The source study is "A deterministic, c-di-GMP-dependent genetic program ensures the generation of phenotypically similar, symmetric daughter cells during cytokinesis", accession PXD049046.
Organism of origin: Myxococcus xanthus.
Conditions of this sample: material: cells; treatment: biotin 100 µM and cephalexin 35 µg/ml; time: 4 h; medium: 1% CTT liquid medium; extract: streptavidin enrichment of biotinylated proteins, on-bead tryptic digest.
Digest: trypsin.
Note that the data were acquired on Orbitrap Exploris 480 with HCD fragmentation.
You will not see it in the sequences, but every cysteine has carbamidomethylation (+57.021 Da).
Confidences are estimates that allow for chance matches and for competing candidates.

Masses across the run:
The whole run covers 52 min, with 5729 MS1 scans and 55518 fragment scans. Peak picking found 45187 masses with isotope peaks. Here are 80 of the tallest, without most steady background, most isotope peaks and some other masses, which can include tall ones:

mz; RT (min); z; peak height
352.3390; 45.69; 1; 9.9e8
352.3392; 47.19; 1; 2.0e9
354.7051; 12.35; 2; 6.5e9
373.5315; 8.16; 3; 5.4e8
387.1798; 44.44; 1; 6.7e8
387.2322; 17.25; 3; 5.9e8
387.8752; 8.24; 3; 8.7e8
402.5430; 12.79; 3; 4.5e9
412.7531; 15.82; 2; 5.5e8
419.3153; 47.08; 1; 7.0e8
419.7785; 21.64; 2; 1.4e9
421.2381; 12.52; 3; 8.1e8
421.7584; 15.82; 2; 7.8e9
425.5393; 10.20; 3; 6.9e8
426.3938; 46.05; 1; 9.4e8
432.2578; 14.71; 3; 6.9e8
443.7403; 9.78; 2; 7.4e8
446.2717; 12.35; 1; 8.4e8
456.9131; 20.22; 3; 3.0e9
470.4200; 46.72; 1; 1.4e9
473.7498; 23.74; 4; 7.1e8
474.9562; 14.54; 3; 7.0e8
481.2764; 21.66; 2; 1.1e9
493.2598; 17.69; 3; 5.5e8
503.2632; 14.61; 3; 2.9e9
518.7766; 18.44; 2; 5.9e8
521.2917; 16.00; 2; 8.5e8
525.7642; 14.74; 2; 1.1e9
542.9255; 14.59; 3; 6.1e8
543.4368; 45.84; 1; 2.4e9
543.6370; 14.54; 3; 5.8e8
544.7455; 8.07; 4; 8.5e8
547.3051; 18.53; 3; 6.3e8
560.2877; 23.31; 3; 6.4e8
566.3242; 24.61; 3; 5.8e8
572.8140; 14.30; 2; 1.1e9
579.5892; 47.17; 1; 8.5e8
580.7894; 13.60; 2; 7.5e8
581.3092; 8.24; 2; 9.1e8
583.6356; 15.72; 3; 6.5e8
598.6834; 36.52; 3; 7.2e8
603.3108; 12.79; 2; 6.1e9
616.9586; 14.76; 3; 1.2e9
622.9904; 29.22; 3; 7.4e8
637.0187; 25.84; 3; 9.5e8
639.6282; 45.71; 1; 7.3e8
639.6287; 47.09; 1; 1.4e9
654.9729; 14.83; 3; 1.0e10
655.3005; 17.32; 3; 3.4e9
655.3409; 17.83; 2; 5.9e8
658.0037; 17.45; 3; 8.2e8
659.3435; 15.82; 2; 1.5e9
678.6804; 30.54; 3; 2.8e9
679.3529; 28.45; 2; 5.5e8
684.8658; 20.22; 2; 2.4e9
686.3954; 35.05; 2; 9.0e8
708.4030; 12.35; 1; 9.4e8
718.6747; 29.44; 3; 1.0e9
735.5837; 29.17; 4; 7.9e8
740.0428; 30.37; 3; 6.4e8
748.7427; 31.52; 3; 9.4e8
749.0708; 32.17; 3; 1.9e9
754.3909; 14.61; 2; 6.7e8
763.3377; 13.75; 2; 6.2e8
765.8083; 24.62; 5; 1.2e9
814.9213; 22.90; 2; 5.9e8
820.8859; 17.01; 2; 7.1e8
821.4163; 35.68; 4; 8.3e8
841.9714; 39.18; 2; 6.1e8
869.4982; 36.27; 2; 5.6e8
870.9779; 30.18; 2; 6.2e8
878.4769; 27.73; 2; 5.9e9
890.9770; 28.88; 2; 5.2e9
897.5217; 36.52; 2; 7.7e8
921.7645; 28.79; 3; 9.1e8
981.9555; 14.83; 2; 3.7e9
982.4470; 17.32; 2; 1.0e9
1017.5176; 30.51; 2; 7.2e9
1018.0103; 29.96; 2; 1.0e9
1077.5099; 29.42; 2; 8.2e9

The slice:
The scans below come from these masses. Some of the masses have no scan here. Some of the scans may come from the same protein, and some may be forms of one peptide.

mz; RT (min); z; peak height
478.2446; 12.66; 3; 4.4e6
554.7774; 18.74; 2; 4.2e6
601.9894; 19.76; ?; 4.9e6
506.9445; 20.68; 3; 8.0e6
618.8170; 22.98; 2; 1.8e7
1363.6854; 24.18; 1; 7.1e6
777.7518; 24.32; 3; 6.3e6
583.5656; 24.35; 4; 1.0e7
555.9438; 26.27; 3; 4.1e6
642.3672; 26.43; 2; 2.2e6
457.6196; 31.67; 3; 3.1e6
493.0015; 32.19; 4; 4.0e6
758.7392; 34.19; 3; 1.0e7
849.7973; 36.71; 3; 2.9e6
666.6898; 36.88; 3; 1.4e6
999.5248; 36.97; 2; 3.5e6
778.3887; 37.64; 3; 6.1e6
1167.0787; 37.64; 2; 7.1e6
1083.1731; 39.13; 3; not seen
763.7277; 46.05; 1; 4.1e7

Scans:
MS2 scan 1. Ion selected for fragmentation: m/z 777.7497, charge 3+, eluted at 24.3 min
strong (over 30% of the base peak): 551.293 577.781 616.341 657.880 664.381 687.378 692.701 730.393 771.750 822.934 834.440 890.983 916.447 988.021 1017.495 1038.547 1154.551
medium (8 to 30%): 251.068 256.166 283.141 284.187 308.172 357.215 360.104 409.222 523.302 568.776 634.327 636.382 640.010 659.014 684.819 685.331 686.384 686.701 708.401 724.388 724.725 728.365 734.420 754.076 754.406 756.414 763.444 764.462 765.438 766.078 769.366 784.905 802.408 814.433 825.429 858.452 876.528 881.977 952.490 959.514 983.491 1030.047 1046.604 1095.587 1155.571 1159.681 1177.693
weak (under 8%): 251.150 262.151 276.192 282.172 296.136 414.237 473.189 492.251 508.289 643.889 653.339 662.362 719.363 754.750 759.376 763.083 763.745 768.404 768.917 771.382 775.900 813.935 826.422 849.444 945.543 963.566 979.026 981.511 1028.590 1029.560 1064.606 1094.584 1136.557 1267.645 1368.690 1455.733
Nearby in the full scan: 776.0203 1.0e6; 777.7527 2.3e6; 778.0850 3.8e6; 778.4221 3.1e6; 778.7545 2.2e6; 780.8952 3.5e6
Matches:
  AALTGHLVLSTLHTNDAPGTVSR (very high, 99%)
Source protein: Type IV pilus assembly ATPase PilB (pilB, Q1D098)
Peak identities: 251.150 [internal-HL] | 256.166 [b3] | 262.151 [y2] | 296.136 [internal-TGH] | 308.172 [internal-GHL] | 357.215 [b4] | 409.222 [internal-LTGH] | 414.237 [b5] | 523.302 [a6] | 551.293 [b6] | 568.776 [y11-H2O++] | 577.781 [y11++] | 616.341 [y6] | 634.327 [y12++] | 636.382 [a7] | 657.880 [b13++] | 664.381 [b7] | 687.378 [y7] | 692.701 [y20+++] | 708.401 [b14++] | 719.363 [y14-H2O++] | 728.365 [y14++] | 730.393 [y21+++] | 754.076 [y22+++] | 754.406 [y22+++ isotope] | 756.414 [b15-H2O++] | 763.444 [b8] | 765.438 [b15++] | 771.750 [precursor-H2O+++] | 775.900 [y15-H2O++] | 784.905 [y15++] | 802.408 [y8] | 813.935 [b16-H2O++] | 814.433 [b16-NH3++] | 822.934 [b16++] | 825.429 [y16-H2O++] | 834.440 [y16++] | 849.444 [b17-H2O++] | 858.452 [b17++] | 876.528 [b9] | 881.977 [y17-H2O++] | 890.983 [y17++] | 916.447 [y9] | 945.543 [b10-H2O] | 959.514 [y18++] | 963.566 [b10] | 979.026 [y19-H2O++] | 988.021 [y19++] | 1017.495 [y10] | 1030.047 [y20-NH3++] | 1038.547 [y20++] | 1046.604 [b11-H2O] | 1064.606 [b11] | 1136.557 [y11-H2O] | 1154.551 [y11] | 1159.681 [b12-H2O] | 1177.693 [b12] | 1267.645 [y12] | 1368.690 [y13] | 1455.733 [y14]

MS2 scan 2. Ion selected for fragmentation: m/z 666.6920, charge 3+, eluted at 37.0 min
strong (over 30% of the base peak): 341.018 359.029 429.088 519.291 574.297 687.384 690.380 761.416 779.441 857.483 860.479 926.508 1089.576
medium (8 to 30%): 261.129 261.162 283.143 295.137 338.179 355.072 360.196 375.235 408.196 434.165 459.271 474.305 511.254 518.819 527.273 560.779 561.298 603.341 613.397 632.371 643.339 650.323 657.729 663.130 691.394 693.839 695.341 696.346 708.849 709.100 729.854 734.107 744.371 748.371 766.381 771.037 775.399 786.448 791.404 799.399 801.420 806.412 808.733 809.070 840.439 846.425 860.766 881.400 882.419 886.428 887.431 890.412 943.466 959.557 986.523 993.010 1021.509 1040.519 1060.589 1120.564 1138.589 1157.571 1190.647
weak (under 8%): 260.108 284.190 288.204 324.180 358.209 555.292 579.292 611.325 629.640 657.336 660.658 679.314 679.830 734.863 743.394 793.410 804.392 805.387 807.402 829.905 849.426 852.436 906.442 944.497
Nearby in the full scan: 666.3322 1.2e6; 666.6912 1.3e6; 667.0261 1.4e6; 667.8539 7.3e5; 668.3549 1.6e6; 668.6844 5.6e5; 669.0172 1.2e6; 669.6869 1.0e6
Matches:
  FLTGYNIETVVASEVSIR (very high, 99%)
Source protein: Type IV pilus assembly ATPase PilB (pilB, Q1D098)
Peak identities: 261.162 [b2] | 288.204 [y2] | 358.209 [y3-NH3] | 375.235 [y3] | 474.305 [y4] | 603.341 [y5] | 679.314 [b6-NH3] | 690.380 [y6] | 696.346 [b6] | 743.394 [y7-H2O] | 761.416 [y7] | 791.404 [b7-H2O] | 860.479 [y8] | 959.557 [y9] | 1021.509 [b9-H2O] | 1060.589 [y10] | 1120.564 [b10-H2O] | 1138.589 [b10]

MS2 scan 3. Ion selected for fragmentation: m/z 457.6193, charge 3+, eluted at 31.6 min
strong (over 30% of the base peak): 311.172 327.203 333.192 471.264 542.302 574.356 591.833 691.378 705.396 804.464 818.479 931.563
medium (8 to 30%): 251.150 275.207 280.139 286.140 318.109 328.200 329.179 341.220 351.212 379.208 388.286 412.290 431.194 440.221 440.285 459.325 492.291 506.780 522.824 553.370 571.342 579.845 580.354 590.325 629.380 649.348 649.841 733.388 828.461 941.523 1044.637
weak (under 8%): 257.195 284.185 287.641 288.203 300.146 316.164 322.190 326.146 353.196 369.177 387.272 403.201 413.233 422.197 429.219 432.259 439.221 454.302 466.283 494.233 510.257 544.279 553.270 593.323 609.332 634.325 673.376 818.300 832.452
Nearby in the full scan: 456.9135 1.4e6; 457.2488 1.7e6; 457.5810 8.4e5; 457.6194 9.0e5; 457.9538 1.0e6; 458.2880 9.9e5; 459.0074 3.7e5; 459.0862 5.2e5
Matches:
  LVNLILMDAIKK (very high, 99%)
Source protein: Type IV pilus assembly ATPase PilB (pilB, Q1D098)
Peak identities: 257.195 [y2-H2O] | 275.207 [y2] | 318.109 [internal-MDA] | 327.203 [b3] | 353.196 [y6++] | 388.286 [y3] | 412.290 [a4] | 431.194 [internal-LMDA] | 440.285 [b4] | 454.302 [internal-NLIL] | 459.325 [y4] | 466.283 [y8++] | 522.824 [y9++] | 553.370 [b5] | 571.342 [y10-NH3++] | 574.356 [y5] | 579.845 [y10++] | 629.380 [y11++] | 705.396 [y6] | 818.479 [y7] | 931.563 [y8] | 1044.637 [y9]
Another precursor seems to contribute: ADVAAHITGTVWK (3+, m/z 456.91): 286.140 [b3] | 333.192 [y2] | 432.259 [y3] | 590.325 [y5] | 691.378 [y6]

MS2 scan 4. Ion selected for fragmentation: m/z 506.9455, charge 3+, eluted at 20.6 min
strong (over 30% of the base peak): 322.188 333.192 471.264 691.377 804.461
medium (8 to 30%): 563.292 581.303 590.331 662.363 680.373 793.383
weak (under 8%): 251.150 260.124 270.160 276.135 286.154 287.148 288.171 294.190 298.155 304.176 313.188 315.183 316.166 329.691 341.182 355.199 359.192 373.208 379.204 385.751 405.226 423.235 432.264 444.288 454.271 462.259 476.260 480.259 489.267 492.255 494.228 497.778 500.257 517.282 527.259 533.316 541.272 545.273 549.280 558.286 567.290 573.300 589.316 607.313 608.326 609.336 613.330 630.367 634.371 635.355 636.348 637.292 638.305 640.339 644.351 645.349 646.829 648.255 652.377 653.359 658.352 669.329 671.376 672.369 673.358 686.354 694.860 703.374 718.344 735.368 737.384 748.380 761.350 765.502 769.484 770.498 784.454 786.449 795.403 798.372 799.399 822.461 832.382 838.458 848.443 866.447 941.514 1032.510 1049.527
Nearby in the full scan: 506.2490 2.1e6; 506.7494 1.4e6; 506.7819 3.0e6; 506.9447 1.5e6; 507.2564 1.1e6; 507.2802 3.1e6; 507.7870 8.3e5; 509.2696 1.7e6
Matches:
  LLDKSNLQLDMTK (high, 90%)
Source protein: Type IV pilus assembly ATPase PilB (pilB, Q1D098)
Peak identities: 270.160 [b5-H2O++] | 379.204 [y3] | 494.228 [y4] | 589.316 [y10++] | 607.313 [y5] | 636.348 [b11++] | 638.305 [y11-NH3++] | 646.829 [y11++] | 653.359 [b6-H2O] | 671.376 [b6] | 694.860 [y12-NH3++] | 703.374 [y12++] | 718.344 [y6-NH3] | 735.368 [y6] | 784.454 [b7] | 848.443 [y7] | 1032.510 [y9-NH3] | 1049.527 [y9]

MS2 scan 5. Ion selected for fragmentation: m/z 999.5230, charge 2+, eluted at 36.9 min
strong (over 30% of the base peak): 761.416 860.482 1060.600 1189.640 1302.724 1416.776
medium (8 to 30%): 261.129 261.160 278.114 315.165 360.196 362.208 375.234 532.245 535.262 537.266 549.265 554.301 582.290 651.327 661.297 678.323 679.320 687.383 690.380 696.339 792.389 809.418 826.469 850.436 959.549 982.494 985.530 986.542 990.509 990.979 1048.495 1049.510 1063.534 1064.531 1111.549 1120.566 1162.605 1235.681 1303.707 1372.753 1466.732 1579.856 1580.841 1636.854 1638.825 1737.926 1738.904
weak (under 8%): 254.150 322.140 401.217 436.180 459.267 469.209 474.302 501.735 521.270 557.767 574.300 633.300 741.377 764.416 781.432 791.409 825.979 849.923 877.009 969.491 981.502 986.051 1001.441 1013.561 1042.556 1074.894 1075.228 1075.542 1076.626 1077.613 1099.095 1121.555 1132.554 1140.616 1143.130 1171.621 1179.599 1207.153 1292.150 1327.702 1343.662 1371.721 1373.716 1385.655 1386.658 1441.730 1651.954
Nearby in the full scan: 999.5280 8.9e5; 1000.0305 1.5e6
The same neutral mass as scan 2, in a different charge state and at about the same time. The peaks in common include scan 2's b6, y3, y4, y6, y7, y8, y9 and y10.
Matches:
  FLTGYNIETVVASEVSIR (high, 90%)
Source protein: Type IV pilus assembly ATPase PilB (pilB, Q1D098)
Peak identities: 261.160 [b2] | 278.114 [internal-YN] | 322.140 [internal-TGY] | 362.208 [b3] | 375.234 [y3] | 401.217 [b4-H2O] | 436.180 [internal-TGYN] | 474.302 [y4] | 554.301 [a5] | 582.290 [b5] | 678.323 [b6-H2O] | 679.320 [b6-NH3] | 690.380 [y6] | 696.339 [b6] | 761.416 [y7] | 791.409 [b7-H2O] | 792.389 [b7-NH3] | 809.418 [b7] | 860.482 [y8] | 959.549 [y9] | 1060.600 [y10] | 1120.566 [b10-H2O] | 1121.555 [b10-NH3] | 1171.621 [y11-H2O] | 1189.640 [y11] | 1302.724 [y12] | 1416.776 [y13] | 1579.856 [y14] | 1636.854 [y15] | 1737.926 [y16]

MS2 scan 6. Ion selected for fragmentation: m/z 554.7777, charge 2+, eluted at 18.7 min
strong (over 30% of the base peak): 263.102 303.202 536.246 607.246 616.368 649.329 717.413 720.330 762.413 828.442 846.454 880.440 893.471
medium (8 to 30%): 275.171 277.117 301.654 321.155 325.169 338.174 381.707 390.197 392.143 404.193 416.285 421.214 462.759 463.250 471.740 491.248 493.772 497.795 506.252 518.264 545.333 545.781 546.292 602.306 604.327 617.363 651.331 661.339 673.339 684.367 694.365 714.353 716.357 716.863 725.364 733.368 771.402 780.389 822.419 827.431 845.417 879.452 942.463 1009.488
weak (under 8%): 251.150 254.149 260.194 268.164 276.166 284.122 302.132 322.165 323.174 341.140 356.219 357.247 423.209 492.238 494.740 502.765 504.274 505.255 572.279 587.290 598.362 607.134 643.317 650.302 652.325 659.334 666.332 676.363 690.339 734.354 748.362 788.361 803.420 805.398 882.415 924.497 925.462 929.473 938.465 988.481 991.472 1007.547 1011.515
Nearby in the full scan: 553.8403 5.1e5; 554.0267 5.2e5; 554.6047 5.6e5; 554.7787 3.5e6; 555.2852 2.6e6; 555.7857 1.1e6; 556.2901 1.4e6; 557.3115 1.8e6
Matches:
  DFETAEIGVK (very high, 99%)
Source protein: Type IV pilus assembly ATPase PilB (pilB, Q1D098)
Peak identities: 263.102 [b2] | 284.122 [internal-ETA-H2O] | 302.132 [internal-ETA] | 303.202 [y3] | 392.143 [b3] | 416.285 [y4] | 545.333 [y5] | 616.368 [y6] | 717.413 [y7] | 828.442 [y8-H2O] | 846.454 [y8]
Another precursor seems to contribute: TLQEGQKVEFEVTR (3+, m/z 555.29): 276.166 [y2] | 504.274 [y4] | 780.389 [y6] | 879.452 [y7] | 1007.547 [y8]

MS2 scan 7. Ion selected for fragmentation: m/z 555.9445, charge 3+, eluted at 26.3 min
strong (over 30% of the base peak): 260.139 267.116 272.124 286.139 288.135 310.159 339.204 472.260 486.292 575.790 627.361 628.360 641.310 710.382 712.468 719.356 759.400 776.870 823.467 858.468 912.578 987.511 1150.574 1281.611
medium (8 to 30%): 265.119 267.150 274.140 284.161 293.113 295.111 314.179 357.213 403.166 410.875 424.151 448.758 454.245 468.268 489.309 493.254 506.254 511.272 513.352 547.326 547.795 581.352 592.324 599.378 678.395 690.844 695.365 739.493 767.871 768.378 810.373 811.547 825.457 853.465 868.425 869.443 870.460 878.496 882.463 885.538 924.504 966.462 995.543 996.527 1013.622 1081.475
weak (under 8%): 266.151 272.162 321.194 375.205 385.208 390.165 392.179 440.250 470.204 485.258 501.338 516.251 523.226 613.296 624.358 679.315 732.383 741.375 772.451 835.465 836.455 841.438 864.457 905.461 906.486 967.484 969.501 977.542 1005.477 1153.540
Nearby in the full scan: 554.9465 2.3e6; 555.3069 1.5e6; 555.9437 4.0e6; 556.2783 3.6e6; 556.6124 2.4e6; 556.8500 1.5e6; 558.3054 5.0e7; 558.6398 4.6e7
Matches:
  IDGVMYEVMRPPMK (very high, 99%)
Source protein: Type IV pilus assembly ATPase PilB (pilB, Q1D098)
Peak identities: 272.124 [internal-DGV] | 286.139 [b3] | 288.135 [internal-GVM] | 357.213 [a4] | 375.205 [y3] | 385.208 [b4] | 392.179 [internal-YEV] | 403.166 [internal-DGVM] | 424.151 [internal-MYE] | 454.245 [y4-H2O] | 472.260 [y4] | 485.258 [y8-H2O++] | 516.251 [b5] | 523.226 [internal-VMYE] | 575.790 [y9++] | 628.360 [y5] | 641.310 [y10++] | 679.315 [b6] | 690.844 [y11++] | 719.356 [y12++] | 759.400 [y6] | 767.871 [y13-H2O++] | 768.378 [y13-H2O++ isotope] | 776.870 [y13++] | 841.438 [y7-NH3] | 858.468 [y7] | 969.501 [y8-H2O] | 987.511 [y8] | 1150.574 [y9] | 1281.611 [y10]

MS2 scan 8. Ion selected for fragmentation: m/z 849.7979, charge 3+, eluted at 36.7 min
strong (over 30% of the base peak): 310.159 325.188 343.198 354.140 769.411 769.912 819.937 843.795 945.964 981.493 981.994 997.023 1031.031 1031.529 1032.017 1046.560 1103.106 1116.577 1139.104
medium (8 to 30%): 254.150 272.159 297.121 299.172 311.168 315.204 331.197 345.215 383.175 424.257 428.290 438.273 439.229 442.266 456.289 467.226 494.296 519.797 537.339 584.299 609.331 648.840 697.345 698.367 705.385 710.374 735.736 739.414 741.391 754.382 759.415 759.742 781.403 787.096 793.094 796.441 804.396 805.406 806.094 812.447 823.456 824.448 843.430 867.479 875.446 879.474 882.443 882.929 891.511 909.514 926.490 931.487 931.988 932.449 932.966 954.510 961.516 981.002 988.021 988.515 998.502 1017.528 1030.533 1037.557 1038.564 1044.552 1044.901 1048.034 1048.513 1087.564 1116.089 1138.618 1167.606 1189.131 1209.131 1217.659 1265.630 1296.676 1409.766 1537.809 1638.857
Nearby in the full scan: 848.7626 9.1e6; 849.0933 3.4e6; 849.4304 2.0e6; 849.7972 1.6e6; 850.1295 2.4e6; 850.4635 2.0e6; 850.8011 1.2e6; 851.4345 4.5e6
Matches:
  IGTALVK(+226.08)TGAIEESKLTDFLSK (high, 90%)
Source protein: Type IV pilus assembly ATPase PilB (pilB, Q1D098)
Peak identities: 254.150 [b3-H2O] | 272.159 [b3] | 315.204 [a4] | 325.188 [b4-H2O] | 343.198 [b4] | 428.290 [a5] | 438.273 [b5-H2O] | 456.289 [b5] | 494.296 [y4] | 519.797 [y9++] | 537.339 [b6-H2O] | 609.331 [y5] | 648.840 [y11++] | 705.385 [y12++] | 710.374 [y6] | 759.415 [y19+++] | 769.411 [y14++] | 769.912 [y14++ isotope] | 793.094 [y20+++] | 819.937 [y15++] | 823.456 [y7] | 843.795 [precursor-H2O+++] | 891.511 [b7-H2O] | 909.514 [b7] | 961.516 [b17-NH3++] | 988.021 [y16-H2O++] | 988.515 [y16-NH3++] | 997.023 [y16++] | 1037.557 [y17-H2O++] | 1038.564 [y9] | 1046.560 [y17++] | 1103.106 [y18++] | 1138.618 [b10] | 1167.606 [y10] | 1189.131 [y20++] | 1209.131 [y21-NH3++] | 1217.659 [y21++] | 1296.676 [y11] | 1409.766 [y12] | 1537.809 [y14] | 1638.857 [y15]

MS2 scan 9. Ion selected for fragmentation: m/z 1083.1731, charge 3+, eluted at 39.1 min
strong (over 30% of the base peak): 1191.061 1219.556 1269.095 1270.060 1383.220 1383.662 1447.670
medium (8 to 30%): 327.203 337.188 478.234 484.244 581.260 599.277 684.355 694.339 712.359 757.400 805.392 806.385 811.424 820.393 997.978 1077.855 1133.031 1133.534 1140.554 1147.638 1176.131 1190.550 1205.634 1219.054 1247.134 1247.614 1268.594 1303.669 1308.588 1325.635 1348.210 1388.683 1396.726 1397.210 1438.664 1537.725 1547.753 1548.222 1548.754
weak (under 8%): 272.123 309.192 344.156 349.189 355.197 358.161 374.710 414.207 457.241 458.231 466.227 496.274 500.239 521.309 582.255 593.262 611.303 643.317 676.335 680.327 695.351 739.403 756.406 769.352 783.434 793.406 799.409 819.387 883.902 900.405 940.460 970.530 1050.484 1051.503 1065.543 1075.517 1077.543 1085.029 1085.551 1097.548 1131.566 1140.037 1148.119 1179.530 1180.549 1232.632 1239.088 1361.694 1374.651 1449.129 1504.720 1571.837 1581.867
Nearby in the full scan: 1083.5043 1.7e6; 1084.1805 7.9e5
Matches:
  GPSLEDIVGDVGDDIEVTKEETENIDEMAK (very high, 99%)
Source protein: Type IV pilus assembly ATPase PilB (pilB, Q1D098)
Peak identities: 327.203 [a4] | 337.188 [b4-H2O] | 349.189 [y3] | 355.197 [b4] | 358.161 [internal-LED] | 458.231 [internal-TENI] | 466.227 [b5-H2O] | 478.234 [y4] | 484.244 [b5] | 581.260 [b6-H2O] | 593.262 [y5] | 599.277 [b6] | 694.339 [b7-H2O] | 712.359 [b7] | 769.352 [y13++] | 783.434 [a8] | 793.406 [b8-H2O] | 811.424 [b8] | 820.393 [y7] | 1050.484 [y9] | 1133.031 [y20++] | 1133.534 [y20++ isotope] | 1179.530 [y10] | 1190.550 [y21++] | 1191.061 [y21++ isotope] | 1219.054 [y22++] | 1268.594 [y23++] | 1308.588 [y11] | 1438.664 [y26-NH3++] | 1537.725 [y13]

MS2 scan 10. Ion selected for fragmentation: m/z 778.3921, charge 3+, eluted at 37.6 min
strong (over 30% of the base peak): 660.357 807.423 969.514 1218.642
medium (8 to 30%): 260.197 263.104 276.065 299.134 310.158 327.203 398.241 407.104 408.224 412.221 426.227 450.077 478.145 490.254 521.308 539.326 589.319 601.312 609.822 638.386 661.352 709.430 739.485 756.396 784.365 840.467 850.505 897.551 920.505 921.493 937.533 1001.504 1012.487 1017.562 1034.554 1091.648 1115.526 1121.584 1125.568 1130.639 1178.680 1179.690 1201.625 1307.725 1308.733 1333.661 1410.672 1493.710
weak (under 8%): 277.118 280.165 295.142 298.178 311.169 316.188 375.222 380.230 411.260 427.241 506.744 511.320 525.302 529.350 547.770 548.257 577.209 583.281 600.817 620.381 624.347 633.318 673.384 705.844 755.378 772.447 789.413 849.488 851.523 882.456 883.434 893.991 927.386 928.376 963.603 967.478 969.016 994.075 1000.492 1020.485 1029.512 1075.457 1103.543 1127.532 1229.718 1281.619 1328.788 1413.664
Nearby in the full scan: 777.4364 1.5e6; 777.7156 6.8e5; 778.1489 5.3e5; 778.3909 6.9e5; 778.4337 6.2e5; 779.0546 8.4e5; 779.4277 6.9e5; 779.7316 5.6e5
Matches:
  AGPSLIVAMCDPSNIFAVDDLK (very high, 99%)
Source protein: Type IV pilus assembly ATPase PilB (pilB, Q1D098)
Peak identities: 260.197 [y2] | 276.065 [internal-CD] | 280.165 [internal-PSL-H2O] | 295.142 [b4-H2O] | 298.178 [internal-PSL] | 299.134 [internal-PSN] | 375.222 [y3] | 407.104 [internal-MCD] | 408.224 [b5-H2O] | 411.260 [internal-PSLI] | 412.221 [internal-PSNI] | 478.145 [internal-AMCD] | 490.254 [y4] | 511.320 [a6] | 521.308 [b6-H2O] | 539.326 [b6] | 589.319 [y5] | 600.817 [y11-H2O++] | 601.312 [y11-NH3++] | 609.822 [y11++] | 620.381 [b7-H2O] | 638.386 [b7] | 660.357 [y6] | 709.430 [b8] | 789.413 [y7-H2O] | 807.423 [y7] | 840.467 [b9] | 920.505 [y8] | 1000.492 [b10] | 1034.554 [y9] | 1115.526 [b11] | 1121.584 [y10] | 1201.625 [y11-NH3] | 1218.642 [y11] | 1333.661 [y12] | 1413.664 [b14] | 1493.710 [y13]
Another precursor seems to contribute: NIVVLPVLFEGEVK (2+, m/z 778.46): 327.203 [b3] | 1017.562 [y9] | 1229.718 [y11] | 1328.788 [y12]

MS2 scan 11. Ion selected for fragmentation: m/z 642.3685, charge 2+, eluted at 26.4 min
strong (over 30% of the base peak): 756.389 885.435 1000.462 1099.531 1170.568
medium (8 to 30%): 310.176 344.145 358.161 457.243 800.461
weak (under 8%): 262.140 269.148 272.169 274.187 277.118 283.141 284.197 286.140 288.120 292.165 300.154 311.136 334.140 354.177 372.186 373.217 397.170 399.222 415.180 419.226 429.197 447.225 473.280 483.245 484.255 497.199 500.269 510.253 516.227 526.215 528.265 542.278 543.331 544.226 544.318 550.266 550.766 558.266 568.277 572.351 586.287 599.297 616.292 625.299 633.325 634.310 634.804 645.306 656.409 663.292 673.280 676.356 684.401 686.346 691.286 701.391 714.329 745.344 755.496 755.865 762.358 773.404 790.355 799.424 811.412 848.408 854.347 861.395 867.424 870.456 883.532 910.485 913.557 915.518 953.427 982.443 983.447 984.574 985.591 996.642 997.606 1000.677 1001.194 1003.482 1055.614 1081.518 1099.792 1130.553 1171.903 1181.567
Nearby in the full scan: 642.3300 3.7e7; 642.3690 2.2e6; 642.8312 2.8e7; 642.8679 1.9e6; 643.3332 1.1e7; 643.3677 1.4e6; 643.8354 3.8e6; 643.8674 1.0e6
Matches:
  SAELQVLGLTPR (high, 90%)
Source protein: Uncharacterized protein (BHS09_18545, A0AAE6G1A8)
Peak identities: 272.169 [y2] | 288.120 [b3] | 373.217 [y3] | 543.331 [y5] | 656.409 [y6] | 883.532 [y8]
Another precursor seems to contribute: IAVDELGEFYK (2+, m/z 642.33): 284.197 [b3] | 310.176 [y2] | 399.222 [b4] | 457.243 [y3] | 528.265 [b5] | 586.287 [y4] | 756.389 [y6] | 885.435 [y7] | 1000.462 [y8] | 1099.531 [y9] | 1170.568 [y10]

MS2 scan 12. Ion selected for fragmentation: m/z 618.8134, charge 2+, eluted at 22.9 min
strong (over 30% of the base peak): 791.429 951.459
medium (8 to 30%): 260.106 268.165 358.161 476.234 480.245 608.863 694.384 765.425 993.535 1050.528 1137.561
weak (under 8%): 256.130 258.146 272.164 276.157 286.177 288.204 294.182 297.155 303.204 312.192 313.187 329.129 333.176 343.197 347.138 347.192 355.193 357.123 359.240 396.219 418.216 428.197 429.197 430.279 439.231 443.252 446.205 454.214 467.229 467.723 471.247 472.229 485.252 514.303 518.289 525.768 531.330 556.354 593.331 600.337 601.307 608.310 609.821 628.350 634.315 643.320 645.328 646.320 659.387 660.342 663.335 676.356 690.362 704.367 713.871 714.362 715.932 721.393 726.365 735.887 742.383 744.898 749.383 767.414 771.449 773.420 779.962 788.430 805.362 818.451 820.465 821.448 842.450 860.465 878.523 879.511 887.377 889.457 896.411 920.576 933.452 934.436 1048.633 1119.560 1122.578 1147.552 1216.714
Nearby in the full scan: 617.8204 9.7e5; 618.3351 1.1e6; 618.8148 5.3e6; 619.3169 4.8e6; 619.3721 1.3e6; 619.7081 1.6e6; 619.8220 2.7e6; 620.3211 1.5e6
Matches:
  VSVCPTLFGEK (high, 90%)
Source protein: Type IV pilus assembly ATPase PilB (pilB, Q1D098)
Peak identities: 258.146 [y2-H2O] | 260.106 [internal-VC] | 268.165 [b3-H2O] | 276.157 [y2] | 286.177 [b3] | 294.182 [internal-PTL-H2O] | 312.192 [internal-PTL] | 329.129 [internal-SVC-H2O] | 333.176 [y3] | 347.138 [internal-SVC] | 396.219 [y7++] | 428.197 [b4-H2O] | 446.205 [b4] | 467.229 [y8-H2O++] | 467.723 [y8-NH3++] | 476.234 [y8++] | 480.245 [y4] | 525.768 [y9++] | 593.331 [y5] | 645.328 [internal-PTLFGE] | 773.420 [y7-H2O] | 791.429 [y7] | 933.452 [y8-H2O] | 934.436 [y8-NH3] | 951.459 [y8] | 1050.528 [y9] | 1119.560 [y10-H2O] | 1137.561 [y10]

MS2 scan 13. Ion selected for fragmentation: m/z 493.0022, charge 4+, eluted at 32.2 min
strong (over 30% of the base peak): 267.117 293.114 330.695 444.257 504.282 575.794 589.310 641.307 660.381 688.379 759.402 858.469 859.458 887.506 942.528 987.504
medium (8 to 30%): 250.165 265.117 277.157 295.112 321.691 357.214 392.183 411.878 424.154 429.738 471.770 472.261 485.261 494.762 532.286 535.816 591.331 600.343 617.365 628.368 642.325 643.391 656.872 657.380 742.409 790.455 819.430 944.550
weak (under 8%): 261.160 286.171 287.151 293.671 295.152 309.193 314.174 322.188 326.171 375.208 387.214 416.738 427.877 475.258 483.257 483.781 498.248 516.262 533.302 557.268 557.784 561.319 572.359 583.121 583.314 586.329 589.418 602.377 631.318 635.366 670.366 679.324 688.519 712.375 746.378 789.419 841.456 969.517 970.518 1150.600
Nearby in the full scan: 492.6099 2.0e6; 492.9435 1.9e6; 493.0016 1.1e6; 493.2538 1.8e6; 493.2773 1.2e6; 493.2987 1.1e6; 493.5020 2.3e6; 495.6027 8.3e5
Relative to scan 7, this peptide measures about 303.17 Da heavier. The peaks in common include scan 7's y3, y4, y5, y6, y7, y8, y9++ and y10++. Moved by the same mass: that scan's b3 to 589.310 (b5 here), b4 to 688.379 (b6 here), b5 to 819.430 (b7 here).
Matches:
  FRIDGVMYEVMRPPMK (very high, 99%)
Source protein: Type IV pilus assembly ATPase PilB (pilB, Q1D098)
Peak identities: 286.171 [b2-H2O] | 287.151 [b2-NH3] | 375.208 [y3] | 392.183 [internal-YEV] | 424.154 [internal-MYE] | 427.877 [y10+++] | 429.738 [y7++] | 472.261 [y4] | 485.261 [y8-H2O++] | 516.262 [internal-EVMR] | 532.286 [b4] | 575.794 [y9++] | 589.310 [b5] | 628.368 [y5] | 641.307 [y10++] | 660.381 [a6] | 670.366 [b6-H2O] | 688.379 [b6] | 759.402 [y6] | 819.430 [b7] | 841.456 [y7-NH3] | 858.469 [y7] | 969.517 [y8-H2O] | 970.518 [y8-H2O isotope] | 987.504 [y8]

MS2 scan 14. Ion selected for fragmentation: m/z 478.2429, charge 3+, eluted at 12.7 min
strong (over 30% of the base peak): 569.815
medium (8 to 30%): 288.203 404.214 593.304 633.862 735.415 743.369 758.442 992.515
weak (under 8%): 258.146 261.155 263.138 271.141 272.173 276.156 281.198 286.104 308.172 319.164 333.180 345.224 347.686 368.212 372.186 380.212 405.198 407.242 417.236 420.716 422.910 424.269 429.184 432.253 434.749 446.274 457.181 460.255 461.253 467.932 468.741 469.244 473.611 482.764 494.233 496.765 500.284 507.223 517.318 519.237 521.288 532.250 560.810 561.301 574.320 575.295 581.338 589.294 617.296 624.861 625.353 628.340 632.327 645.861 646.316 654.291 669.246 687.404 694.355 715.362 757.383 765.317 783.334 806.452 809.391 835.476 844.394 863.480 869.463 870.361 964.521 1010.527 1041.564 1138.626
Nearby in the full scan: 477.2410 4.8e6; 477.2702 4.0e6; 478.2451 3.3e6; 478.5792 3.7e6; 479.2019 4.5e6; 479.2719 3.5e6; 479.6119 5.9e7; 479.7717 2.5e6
Matches:
  VHAVEGPPGEN(+0.98)GLR (high, 90%)
Source protein: Uncharacterized protein (MXAN_0745, Q1DEB2)
Peak identities: 288.203 [y2] | 308.172 [b3] | 345.224 [y3] | 372.186 [y7++] | 407.242 [b4] | 420.716 [y8++] | 460.255 [y4] | 575.295 [b6-H2O] | 589.294 [y5] | 593.304 [b6] | 646.316 [y6] | 743.369 [y7]

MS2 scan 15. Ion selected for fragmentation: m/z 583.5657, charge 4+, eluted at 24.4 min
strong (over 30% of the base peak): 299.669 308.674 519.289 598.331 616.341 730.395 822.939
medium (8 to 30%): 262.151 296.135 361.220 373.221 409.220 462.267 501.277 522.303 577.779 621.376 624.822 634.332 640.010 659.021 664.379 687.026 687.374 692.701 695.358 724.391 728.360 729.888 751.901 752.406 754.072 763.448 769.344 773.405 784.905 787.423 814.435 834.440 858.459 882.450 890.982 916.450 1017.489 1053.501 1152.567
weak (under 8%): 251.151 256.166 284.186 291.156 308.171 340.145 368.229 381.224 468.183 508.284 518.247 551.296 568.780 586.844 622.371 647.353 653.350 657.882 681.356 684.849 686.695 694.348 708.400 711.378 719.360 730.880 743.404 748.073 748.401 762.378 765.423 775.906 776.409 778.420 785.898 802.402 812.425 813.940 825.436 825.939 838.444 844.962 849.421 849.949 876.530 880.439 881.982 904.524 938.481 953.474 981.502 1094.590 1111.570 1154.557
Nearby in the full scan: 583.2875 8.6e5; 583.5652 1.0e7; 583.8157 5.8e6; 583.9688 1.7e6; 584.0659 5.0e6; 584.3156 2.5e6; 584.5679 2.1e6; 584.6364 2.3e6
The same neutral mass as scan 1, at another charge and at about the same time. The peaks in common include scan 1's y11++, y14++, y15++, y16++, y17++, y20+++, y21+++ and y22+++.
Matches:
  AALTGHLVLSTLHTNDAPGTVSR (very high, 99%)
Source protein: Type IV pilus assembly ATPase PilB (pilB, Q1D098)
Peak identities: 251.151 [internal-HL] | 256.166 [b3] | 262.151 [y2] | 296.135 [internal-TGH] | 299.669 [y6-H2O++] | 308.171 [internal-GHL] | 308.674 [y6++] | 361.220 [y3] | 373.221 [b8-H2O++] | 409.220 [internal-LTGH] | 462.267 [y4] | 468.183 [internal-HTND] | 501.277 [y5-H2O] | 519.289 [y5] | 551.296 [b6] | 568.780 [y11-H2O++] | 577.779 [y11++] | 598.331 [y6-H2O] | 616.341 [y6] | 640.010 [y18+++] | 657.882 [b13++] | 659.021 [y19+++] | 664.379 [b7] | 684.849 [y13++] | 687.374 [y7] | 692.701 [y20+++] | 708.400 [b14++] | 719.360 [y14-H2O++] | 728.360 [y14++] | 730.395 [y21+++] | 754.072 [y22+++] | 763.448 [b8] | 765.423 [b15++] | 775.906 [y15-H2O++] | 776.409 [y15-H2O++ isotope] | 784.905 [y15++] | 802.402 [y8] | 813.940 [b16-H2O++] | 814.435 [b16-NH3++] | 822.939 [b16++] | 825.436 [y16-H2O++] | 825.939 [y16-H2O++ isotope] | 834.440 [y16++] | 849.949 [b17-NH3++] | 858.459 [b17++] | 876.530 [b9] | 881.982 [y17-H2O++] | 890.982 [y17++] | 916.450 [y9] | 1017.489 [y10] | 1154.557 [y11]

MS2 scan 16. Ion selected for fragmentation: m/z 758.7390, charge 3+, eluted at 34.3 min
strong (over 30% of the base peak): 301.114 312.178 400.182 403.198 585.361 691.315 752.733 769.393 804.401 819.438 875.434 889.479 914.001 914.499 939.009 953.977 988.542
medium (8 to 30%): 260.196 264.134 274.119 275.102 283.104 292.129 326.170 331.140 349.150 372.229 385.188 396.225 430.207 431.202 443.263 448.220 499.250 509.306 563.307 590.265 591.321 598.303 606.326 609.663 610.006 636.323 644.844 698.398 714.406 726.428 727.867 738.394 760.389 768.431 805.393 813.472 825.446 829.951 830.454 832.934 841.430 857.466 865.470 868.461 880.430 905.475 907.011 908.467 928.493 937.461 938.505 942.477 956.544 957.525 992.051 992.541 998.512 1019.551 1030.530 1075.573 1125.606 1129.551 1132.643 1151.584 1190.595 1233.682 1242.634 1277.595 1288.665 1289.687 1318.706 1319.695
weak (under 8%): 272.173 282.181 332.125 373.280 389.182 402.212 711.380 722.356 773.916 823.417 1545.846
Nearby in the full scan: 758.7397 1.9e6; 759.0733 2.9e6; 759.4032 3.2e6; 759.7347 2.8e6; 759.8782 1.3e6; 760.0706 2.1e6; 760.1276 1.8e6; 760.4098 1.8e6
Matches:
  QYGVPAINLKDFDVEPDIIK (very high, 99%)
Source protein: Type IV pilus assembly ATPase PilB (pilB, Q1D098)
Peak identities: 260.196 [y2] | 264.134 [a2] | 274.119 [b2-H2O] | 275.102 [b2-NH3] | 282.181 [internal-PAI] | 292.129 [b2] | 326.170 [internal-VEP] | 331.140 [b3-H2O] | 332.125 [b3-NH3] | 349.150 [b3] | 373.280 [y3] | 396.225 [internal-PAIN] | 430.207 [b4-H2O] | 448.220 [b4] | 509.306 [internal-PAINL] | 585.361 [y5] | 591.321 [b11-H2O++] | 598.303 [b6-H2O] | 711.380 [b7-H2O] | 714.406 [y6] | 722.356 [b13-H2O++] | 752.733 [precursor-H2O+++] | 813.472 [y7] | 829.951 [y14++] | 830.454 [y14++ isotope] | 865.470 [y15++] | 905.475 [y16-NH3++] | 914.001 [y16++] | 914.499 [y16++ isotope] | 928.493 [y8] | 938.505 [b9-H2O] | 942.477 [b17-H2O++] | 992.051 [y18++] | 1075.573 [y9] | 1190.595 [y10] | 1318.706 [y11] | 1545.846 [y13]
Another precursor seems to contribute: DGQVVIRPIM(+15.99)YIALTYDHR (3+, m/z 759.40): 301.114 [b3] | 312.178 [y2] | 400.182 [b4] | 499.250 [b5] | 590.265 [y4] | 691.315 [y5] | 804.401 [y6] | 875.434 [y7] | 1125.606 [b10] | 1151.584 [y9] | 1288.665 [b11]

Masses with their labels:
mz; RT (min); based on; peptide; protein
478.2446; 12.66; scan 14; VHAVEGPPGEN(+0.98)GLR; Uncharacterized protein (Q1DEB2)
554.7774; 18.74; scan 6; DFETAEIGVK; pilB
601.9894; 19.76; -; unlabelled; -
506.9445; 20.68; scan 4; LLDKSNLQLDMTK; pilB
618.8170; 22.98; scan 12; VSVCPTLFGEK; pilB
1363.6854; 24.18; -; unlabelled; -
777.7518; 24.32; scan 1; AALTGHLVLSTLHTNDAPGTVSR; pilB
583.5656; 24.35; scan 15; AALTGHLVLSTLHTNDAPGTVSR; pilB
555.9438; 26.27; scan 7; IDGVMYEVMRPPMK; pilB
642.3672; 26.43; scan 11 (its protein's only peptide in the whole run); SAELQVLGLTPR; Uncharacterized protein (A0AAE6G1A8) (rests on one peptide)
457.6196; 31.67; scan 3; LVNLILMDAIKK; pilB
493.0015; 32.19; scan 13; FRIDGVMYEVMRPPMK; pilB
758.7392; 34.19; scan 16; QYGVPAINLKDFDVEPDIIK; pilB
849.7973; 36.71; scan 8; IGTALVK(+226.08)TGAIEESKLTDFLSK; pilB
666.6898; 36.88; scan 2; FLTGYNIETVVASEVSIR; pilB
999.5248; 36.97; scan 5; FLTGYNIETVVASEVSIR; pilB
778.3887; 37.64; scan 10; AGPSLIVAMCDPSNIFAVDDLK; pilB
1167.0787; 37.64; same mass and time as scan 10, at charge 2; AGPSLIVAMCDPSNIFAVDDLK; pilB
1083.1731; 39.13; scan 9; GPSLEDIVGDVGDDIEVTKEETENIDEMAK; pilB
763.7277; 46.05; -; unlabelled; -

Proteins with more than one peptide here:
- Scans 1, 2, 3, 4, 5, 6, 7, 8, 9, 10, 12, 13, 15 and 16: 12 peptides of Type IV pilus assembly ATPase PilB (pilB, Q1D098). These scans cover residues 34-75, 93-132, 143-172, 182-193, 211-226, 268-278, 283-295 and 394-426 of its 566 residues.